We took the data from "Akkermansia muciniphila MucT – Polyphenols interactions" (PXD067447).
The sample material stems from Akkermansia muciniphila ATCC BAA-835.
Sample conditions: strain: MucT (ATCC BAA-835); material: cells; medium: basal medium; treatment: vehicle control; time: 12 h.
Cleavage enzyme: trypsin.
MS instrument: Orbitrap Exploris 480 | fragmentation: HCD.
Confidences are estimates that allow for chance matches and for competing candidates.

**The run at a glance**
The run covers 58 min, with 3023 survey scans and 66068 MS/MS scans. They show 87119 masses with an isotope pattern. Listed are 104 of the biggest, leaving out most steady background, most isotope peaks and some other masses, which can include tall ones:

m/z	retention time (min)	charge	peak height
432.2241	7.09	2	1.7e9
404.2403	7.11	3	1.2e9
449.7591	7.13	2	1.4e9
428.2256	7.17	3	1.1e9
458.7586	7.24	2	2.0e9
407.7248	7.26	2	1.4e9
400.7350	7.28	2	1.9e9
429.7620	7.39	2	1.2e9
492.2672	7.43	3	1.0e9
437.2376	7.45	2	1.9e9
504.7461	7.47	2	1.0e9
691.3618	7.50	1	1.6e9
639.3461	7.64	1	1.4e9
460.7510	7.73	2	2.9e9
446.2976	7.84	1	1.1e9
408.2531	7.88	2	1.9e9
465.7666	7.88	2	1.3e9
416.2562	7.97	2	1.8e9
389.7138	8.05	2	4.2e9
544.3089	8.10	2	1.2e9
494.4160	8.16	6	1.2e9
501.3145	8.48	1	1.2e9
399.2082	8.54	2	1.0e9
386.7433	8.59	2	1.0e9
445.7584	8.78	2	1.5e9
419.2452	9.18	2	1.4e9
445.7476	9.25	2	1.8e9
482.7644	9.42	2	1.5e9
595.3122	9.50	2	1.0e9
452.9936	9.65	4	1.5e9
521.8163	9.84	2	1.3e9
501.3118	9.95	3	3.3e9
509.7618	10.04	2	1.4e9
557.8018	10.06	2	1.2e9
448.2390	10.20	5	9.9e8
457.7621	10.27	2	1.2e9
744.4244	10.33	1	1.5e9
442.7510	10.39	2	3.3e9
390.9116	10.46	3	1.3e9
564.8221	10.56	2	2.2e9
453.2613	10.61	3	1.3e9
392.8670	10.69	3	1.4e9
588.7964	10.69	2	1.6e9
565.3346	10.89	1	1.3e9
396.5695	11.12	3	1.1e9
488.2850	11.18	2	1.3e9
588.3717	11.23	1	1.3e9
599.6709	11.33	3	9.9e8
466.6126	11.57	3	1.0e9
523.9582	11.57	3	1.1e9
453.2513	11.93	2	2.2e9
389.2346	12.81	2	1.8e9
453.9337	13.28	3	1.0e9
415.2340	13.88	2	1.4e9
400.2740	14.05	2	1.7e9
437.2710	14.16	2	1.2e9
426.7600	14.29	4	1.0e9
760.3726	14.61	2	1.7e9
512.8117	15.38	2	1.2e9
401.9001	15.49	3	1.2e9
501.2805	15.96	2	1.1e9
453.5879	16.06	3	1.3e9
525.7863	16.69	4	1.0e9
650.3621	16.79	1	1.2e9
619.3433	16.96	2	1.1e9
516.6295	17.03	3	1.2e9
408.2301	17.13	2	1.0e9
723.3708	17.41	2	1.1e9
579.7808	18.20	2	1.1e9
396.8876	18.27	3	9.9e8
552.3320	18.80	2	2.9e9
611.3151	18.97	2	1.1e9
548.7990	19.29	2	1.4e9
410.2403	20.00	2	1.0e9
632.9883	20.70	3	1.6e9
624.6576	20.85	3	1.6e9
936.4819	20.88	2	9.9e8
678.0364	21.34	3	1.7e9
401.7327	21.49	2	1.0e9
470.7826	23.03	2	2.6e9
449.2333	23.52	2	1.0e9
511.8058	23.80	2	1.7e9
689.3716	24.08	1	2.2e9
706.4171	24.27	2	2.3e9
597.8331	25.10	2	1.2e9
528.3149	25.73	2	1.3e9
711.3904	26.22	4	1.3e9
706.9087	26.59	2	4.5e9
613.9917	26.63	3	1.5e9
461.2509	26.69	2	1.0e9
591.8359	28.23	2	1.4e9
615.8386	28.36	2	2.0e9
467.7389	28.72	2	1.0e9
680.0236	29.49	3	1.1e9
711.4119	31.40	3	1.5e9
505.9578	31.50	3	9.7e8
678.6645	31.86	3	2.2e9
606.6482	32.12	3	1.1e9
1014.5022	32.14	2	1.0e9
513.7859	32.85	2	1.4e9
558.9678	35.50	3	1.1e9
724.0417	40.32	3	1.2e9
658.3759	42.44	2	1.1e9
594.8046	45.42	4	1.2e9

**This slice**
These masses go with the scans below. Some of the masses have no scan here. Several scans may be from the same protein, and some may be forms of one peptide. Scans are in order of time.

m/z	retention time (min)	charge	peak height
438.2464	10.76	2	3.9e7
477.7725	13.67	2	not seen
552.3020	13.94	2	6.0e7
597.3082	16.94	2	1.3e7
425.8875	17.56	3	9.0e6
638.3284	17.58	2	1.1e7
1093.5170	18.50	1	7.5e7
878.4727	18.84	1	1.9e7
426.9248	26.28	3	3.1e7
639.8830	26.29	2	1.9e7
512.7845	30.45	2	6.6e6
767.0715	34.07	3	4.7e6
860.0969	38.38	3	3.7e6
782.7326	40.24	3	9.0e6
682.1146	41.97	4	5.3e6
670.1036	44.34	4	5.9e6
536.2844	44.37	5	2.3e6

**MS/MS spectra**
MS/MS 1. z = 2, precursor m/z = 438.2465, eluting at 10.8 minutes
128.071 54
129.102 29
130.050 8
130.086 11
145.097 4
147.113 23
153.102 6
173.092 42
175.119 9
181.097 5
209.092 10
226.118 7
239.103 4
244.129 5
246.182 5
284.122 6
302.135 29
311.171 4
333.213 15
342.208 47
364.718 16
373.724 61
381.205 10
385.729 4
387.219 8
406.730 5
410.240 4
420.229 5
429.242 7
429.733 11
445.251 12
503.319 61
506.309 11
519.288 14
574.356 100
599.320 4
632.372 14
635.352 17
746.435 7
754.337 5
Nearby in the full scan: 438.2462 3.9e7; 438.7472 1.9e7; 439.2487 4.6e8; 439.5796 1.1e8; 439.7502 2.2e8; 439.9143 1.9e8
Marked peaks: y1 +K at 147.113, y2 +V at 246.182, y3 +S at 333.213, y7 at 746.435, y7²⁺ at 373.724, y1-H2O at 129.102, y1-NH3 at 130.086, y7-H2O²⁺ at 364.718, parent-H2O²⁺ at 429.242, parent-NH3²⁺ at 429.733
Ranking: {"ENVSISVK": "50%"}

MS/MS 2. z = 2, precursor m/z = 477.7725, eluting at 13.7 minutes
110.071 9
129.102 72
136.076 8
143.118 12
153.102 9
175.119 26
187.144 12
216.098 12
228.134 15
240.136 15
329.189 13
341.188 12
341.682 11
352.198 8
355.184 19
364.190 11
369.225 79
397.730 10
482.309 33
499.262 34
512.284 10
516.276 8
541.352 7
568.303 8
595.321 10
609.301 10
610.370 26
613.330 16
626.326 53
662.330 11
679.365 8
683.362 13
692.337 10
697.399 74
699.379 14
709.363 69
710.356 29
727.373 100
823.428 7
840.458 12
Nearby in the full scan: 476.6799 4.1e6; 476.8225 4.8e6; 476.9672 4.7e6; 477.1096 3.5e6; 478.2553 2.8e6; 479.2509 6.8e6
Marked peaks: y1 +R at 175.119, y3 +PP at 369.225, y4 +I at 482.309, y5 +Q at 610.370, y6 +S at 697.399, y3-NH3 at 352.198, b3-H2O at 240.136
Ranking: {"GSISQIPPR": "99%"}

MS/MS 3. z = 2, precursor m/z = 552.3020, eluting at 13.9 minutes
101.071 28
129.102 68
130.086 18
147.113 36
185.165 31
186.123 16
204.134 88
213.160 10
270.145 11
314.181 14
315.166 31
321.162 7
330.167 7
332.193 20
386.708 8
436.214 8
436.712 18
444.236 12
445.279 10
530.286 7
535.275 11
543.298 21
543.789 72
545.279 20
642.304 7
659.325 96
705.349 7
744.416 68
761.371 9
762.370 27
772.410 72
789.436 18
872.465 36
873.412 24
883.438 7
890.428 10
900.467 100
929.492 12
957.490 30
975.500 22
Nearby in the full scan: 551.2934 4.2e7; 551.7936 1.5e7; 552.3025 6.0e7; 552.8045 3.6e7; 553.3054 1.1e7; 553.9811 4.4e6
Marked peaks: no assignments
Ranking: unidentified

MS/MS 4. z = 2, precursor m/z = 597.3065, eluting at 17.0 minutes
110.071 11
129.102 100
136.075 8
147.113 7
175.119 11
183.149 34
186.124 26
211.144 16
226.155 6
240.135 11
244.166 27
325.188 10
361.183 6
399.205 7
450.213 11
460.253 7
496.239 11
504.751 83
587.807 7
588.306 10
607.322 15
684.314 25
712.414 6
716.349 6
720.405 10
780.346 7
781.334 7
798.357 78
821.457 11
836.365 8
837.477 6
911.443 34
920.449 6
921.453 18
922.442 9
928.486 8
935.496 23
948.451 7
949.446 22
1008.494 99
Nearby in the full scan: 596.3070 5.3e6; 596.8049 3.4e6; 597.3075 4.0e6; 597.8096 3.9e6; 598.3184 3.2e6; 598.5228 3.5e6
Marked peaks: y1 +R at 175.119, y4 +GMS at 450.213, y6 +SF at 684.314, y7 +N at 798.357, y8 +L at 911.443, y9 +P at 1008.494, y9²⁺ at 504.751, b2 +GK at 186.124, y7-H2O at 780.346, y7-NH3 at 781.334, y9-NH3²⁺ at 496.239, parent-H2O²⁺ at 588.306, internal PL-CO at 183.149, internal PL at 211.144, internal KP at 226.155, internal PLN at 325.188
Ranking: {"GKPLNSFGMSR": "90%"}

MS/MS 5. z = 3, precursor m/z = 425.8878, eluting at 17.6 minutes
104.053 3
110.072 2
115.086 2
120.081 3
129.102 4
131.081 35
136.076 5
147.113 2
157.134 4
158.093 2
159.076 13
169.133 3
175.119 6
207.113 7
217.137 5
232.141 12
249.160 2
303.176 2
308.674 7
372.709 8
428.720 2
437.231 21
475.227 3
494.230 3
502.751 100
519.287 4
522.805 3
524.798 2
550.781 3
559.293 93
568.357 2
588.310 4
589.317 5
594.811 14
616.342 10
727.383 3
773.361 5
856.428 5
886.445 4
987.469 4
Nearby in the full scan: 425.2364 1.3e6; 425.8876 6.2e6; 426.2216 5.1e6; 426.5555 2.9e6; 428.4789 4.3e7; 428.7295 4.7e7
Marked peaks: y1 +R at 175.119, y2 +G at 232.141, y4 +NE at 475.227, y5 +I at 588.310, y6²⁺ +R at 372.709, y7²⁺ +E at 437.231, y8²⁺ +M at 502.751, y9²⁺ +I at 559.293, y10²⁺ +A at 594.811, b2 +SA at 159.076, y1-NH3 at 158.093, y6-NH3 at 727.383, y7-NH3 at 856.428, y7-NH3²⁺ at 428.720, y8-NH3 at 987.469, y9-NH3²⁺ at 550.781, a2 at 131.081, imm M at 104.053
Ranking: {"SAIMERINEGR": "99%"}

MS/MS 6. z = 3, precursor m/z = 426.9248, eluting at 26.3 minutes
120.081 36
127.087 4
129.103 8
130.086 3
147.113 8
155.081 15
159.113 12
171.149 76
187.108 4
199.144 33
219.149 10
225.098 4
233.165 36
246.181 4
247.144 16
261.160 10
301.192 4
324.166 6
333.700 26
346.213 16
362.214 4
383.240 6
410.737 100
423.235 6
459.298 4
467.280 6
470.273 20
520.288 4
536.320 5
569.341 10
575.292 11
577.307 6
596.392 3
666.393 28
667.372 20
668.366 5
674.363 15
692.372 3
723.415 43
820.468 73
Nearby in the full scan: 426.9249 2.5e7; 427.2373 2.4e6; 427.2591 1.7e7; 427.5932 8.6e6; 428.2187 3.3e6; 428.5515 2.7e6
Marked peaks: y1 +K at 147.113, y2 +V at 246.181, y3 +H at 383.240, y4 +S at 470.273, y5 +V at 569.341, y6 +P at 666.393, y6²⁺ at 333.700, y7 +G at 723.415, y7²⁺ at 362.214, y8 +P at 820.468, y8²⁺ at 410.737, y9²⁺ +L at 467.280, b2 +VV at 199.144, b3 +F at 346.213, b4 +L at 459.298, y1-H2O at 129.103, y1-NH3 at 130.086, a2 at 171.149, internal PG-CO at 127.087, internal PG at 155.081, internal VS-CO at 159.113, internal VS at 187.108, internal VF-CO at 219.149, internal SH at 225.098, internal FL-CO at 233.165, internal VF at 247.144, internal FL at 261.160, internal VSH at 324.166, internal VSHV at 423.235, internal PVSHV at 520.288, internal PGPVSH at 575.292, imm F at 120.081
Ranking: {"VVFLPGPVSHVK": "99%"}

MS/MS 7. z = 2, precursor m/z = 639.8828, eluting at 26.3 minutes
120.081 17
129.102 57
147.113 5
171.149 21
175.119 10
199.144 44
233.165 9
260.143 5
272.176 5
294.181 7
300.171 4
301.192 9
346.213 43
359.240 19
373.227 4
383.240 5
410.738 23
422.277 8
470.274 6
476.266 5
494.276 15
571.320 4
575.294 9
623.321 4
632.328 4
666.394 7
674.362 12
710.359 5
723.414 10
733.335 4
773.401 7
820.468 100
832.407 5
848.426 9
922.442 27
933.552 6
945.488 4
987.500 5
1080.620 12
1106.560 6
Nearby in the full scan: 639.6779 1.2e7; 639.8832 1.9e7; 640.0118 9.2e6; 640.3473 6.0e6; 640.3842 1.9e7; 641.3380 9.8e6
Same neutral mass as scan 6, in a different charge state and at about the same time. Recurring here: that scan's b3, y1, y3, y4, y6, y7, y8 and y8²⁺.
Marked peaks: y1 +K at 147.113, y3 +HV at 383.240, y4 +S at 470.274, y6 +PV at 666.394, y7 +G at 723.414, y8 +P at 820.468, y8²⁺ at 410.738, y9 +L at 933.552, y10 +F at 1080.620, b2 +VV at 199.144, b3 +F at 346.213, y1-H2O at 129.102, a2 at 171.149, internal PGPVSH at 575.294, imm F at 120.081
Ranking: {"VVFLPGPVSHVK": "99%"}
Probably mixed in: MKIWLDGKLVEQEEAK, charge 3, m/z 639.68; its peaks: b2 at 260.143, b3 at 373.227, y6 at 733.335, y7 at 832.407, y8 at 945.488

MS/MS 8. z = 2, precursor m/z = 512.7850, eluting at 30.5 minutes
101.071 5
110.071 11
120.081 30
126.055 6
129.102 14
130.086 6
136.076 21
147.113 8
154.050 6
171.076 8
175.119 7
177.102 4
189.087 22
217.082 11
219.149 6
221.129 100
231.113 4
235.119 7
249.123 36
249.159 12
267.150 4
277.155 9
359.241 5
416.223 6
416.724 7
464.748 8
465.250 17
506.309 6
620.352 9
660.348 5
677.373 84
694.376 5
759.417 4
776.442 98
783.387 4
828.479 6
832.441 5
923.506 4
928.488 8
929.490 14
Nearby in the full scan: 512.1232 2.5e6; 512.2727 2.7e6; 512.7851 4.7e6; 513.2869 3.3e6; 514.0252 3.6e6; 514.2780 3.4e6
Marked peaks: y1 +R at 175.119, y3 +IA at 359.241, y4 +F at 506.309, y5 +N at 620.352, y6 +G at 677.373, y7 +V at 776.442, y8 +F at 923.506, b2 +TF at 249.123, y6-NH3 at 660.348, y7-NH3 at 759.417, b2-H2O at 231.113, b8-H2O at 832.441, a2 at 221.129, imm F at 120.081
Ranking: {"TFVGNFIAR": "99%"}

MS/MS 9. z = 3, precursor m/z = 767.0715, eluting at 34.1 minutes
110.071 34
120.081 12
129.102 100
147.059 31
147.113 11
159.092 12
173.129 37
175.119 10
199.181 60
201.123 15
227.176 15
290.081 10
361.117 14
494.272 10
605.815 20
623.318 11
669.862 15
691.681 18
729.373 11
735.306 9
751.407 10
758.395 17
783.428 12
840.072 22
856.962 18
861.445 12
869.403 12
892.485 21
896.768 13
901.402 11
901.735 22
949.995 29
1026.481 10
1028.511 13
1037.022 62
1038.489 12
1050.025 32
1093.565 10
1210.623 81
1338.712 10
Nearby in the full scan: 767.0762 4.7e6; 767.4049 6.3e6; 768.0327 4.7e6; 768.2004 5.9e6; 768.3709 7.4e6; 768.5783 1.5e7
Marked peaks: no assignments
Ranking: unidentified

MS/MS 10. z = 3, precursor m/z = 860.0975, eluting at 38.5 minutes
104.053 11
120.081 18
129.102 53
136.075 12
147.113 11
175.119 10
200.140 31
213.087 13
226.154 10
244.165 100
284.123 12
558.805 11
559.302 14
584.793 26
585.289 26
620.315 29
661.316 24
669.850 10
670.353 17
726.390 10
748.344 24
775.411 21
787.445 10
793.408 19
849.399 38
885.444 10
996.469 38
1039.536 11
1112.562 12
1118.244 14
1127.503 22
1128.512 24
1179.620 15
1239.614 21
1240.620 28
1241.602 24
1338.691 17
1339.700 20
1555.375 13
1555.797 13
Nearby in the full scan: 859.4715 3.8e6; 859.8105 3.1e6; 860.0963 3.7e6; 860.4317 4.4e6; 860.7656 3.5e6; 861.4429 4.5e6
Marked peaks: y1 +K at 147.113, y2 +P at 244.165, y7 at 661.316, y8 +S at 748.344, y9 +T at 849.399, y10 +F at 996.469, y11 +M at 1127.503, b11 at 1039.536, b12²⁺ +E at 584.793, b13 +A at 1239.614, b13²⁺ at 620.315, b14 +V at 1338.691, b14²⁺ at 669.850, b15²⁺ +L at 726.390, y1-H2O at 129.102, y2-H2O at 226.154, internal DAP at 284.123, imm M at 104.053, imm F at 120.081, y11 13C at 1128.512, b13 13C at 1240.620, b14 13C at 1339.700
Ranking: {"KLGLDAPTGADEAVLMFTSGSSGEPK": "90%"}

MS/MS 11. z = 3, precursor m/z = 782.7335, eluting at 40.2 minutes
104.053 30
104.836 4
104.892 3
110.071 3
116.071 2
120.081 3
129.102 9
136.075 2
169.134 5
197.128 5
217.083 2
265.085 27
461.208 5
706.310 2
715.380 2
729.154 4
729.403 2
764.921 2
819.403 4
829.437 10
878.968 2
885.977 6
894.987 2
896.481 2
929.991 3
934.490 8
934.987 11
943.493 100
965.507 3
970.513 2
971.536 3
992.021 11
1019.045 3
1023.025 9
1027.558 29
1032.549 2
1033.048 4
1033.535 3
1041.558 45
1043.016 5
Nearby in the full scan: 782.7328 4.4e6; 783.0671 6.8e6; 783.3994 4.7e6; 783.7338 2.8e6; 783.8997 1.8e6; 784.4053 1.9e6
Marked peaks: y2 +MD at 265.085, y4 +PV at 461.208, b5 at 706.310, b6 +I at 819.403, b11²⁺ at 715.380, b12²⁺ +V at 764.921, b13²⁺ +E at 829.437, b14²⁺ +L at 885.977, b15²⁺ +D at 943.493, b16²⁺ +P at 992.021, b17²⁺ +V at 1041.558, b15-H2O²⁺ at 934.490, b15-NH3²⁺ at 934.987, b17-H2O²⁺ at 1032.549, b17-NH3²⁺ at 1033.048, internal PV-CO at 169.134, internal PV at 197.128, imm M at 104.053, imm Y at 136.075
Ranking: {"ERQEYILNNLRVELDPVMD": "99%"}

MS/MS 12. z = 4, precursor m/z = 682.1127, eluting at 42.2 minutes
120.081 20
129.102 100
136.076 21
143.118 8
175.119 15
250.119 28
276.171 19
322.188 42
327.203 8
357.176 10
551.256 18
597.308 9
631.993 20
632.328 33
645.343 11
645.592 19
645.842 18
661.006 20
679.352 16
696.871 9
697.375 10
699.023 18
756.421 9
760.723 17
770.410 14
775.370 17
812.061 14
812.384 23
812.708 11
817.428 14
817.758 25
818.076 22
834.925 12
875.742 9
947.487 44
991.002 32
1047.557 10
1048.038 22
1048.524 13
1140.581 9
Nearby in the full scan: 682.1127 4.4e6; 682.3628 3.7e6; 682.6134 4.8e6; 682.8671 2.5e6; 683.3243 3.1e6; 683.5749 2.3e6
Marked peaks: y1 +R at 175.119, y10²⁺ at 597.308, y12²⁺ +KA at 696.871, y13²⁺ +F at 770.410, y14²⁺ +E at 834.925, y16²⁺ +PQ at 947.487, y16³⁺ at 631.993, y17²⁺ +S at 991.002, y17³⁺ at 661.006, y18²⁺ +I at 1047.557, y20²⁺ +GE at 1140.581, y20³⁺ at 760.723, y22³⁺ +GL at 817.428, y23⁴⁺ +K at 645.343, b2 +FK at 276.171, b6 at 632.328, b19³⁺ at 679.352, internal GLGE at 357.176, imm F at 120.081, y23⁴⁺ 13C at 645.592, y23⁴⁺ 13C2 at 645.842, y12²⁺ 13C at 697.375, y22³⁺ 13C at 817.758
Ranking: {"FKGLGEISPQEFKAFIGEGMRLDR": "90%"}

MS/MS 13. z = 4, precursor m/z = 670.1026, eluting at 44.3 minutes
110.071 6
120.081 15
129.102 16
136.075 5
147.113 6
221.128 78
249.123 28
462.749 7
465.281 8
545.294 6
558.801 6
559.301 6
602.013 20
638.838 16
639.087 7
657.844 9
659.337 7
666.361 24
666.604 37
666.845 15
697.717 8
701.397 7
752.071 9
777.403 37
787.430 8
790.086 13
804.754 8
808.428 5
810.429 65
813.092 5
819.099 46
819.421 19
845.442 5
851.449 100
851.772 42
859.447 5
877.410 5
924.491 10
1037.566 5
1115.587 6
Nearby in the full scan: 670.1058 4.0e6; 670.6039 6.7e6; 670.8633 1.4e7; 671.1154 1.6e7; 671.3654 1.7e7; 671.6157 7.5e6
Marked peaks: y1 +K at 147.113, y5 at 545.294, y6 +N at 659.337, y7 +K at 787.430, y8 +H at 924.491, y8²⁺ at 462.749, y9 +L at 1037.566, y11²⁺ +NY at 657.844, y20³⁺ at 777.403, y21³⁺ +V at 810.429, y22³⁺ +F at 859.447, b2 +TF at 249.123, y1-H2O at 129.102, a2 at 221.128, imm H at 110.071, imm F at 120.081, imm Y at 136.075
Ranking: {"TFVGNFIARELDNYLHKNPETAK": "99%"}

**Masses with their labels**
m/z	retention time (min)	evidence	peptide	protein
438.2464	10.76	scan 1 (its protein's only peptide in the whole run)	ENVSISVK (uncertain)	Uncharacterized protein (A0A2N8HAL0), if the peptide is right (rests on one peptide)
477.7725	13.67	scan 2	GSISQIPPR	AMP-dependent synthetase and ligase (B2UMI2)
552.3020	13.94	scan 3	unassigned	-
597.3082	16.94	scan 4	GKPLNSFGMSR	DNA topoisomerase (ATP-hydrolyzing) (B2URD4)
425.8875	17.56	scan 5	SAIMERINEGR	AMP-dependent synthetase and ligase (B2UMI2)
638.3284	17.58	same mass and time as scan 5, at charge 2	SAIMERINEGR	AMP-dependent synthetase and ligase (B2UMI2)
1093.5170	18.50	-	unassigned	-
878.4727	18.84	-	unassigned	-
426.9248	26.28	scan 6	VVFLPGPVSHVK	AMP-dependent synthetase and ligase (B2UMI2)
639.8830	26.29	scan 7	VVFLPGPVSHVK	AMP-dependent synthetase and ligase (B2UMI2)
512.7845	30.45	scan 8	TFVGNFIAR	DNA topoisomerase (ATP-hydrolyzing) (B2URD4)
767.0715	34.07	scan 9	unassigned	-
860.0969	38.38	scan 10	KLGLDAPTGADEAVLMFTSGSSGEPK	AMP-dependent synthetase and ligase (B2UMI2)
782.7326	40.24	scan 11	ERQEYILNNLRVELDPVMD	DNA topoisomerase (ATP-hydrolyzing) (B2URD4)
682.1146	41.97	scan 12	FKGLGEISPQEFKAFIGEGMRLDR	DNA topoisomerase (ATP-hydrolyzing) (B2URD4)
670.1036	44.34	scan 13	TFVGNFIARELDNYLHKNPETAK	DNA topoisomerase (ATP-hydrolyzing) (B2URD4)
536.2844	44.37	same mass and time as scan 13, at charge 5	TFVGNFIARELDNYLHKNPETAK	DNA topoisomerase (ATP-hydrolyzing) (B2URD4)

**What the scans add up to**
- Scans 2, 5, 6, 7 and 10: 4 peptides of AMP-dependent synthetase and ligase (Amuc_1720, B2UMI2). These scans cover residues 78-88, 90-110 and 338-363 of its 720 residues.
- Scans 4, 8, 11, 12 and 13: 5 peptides of DNA topoisomerase (ATP-hydrolyzing) (Amuc_1194, B2URD4). These scans cover residues 328-350, 434-444, 549-572 and 595-613 of its 613 residues.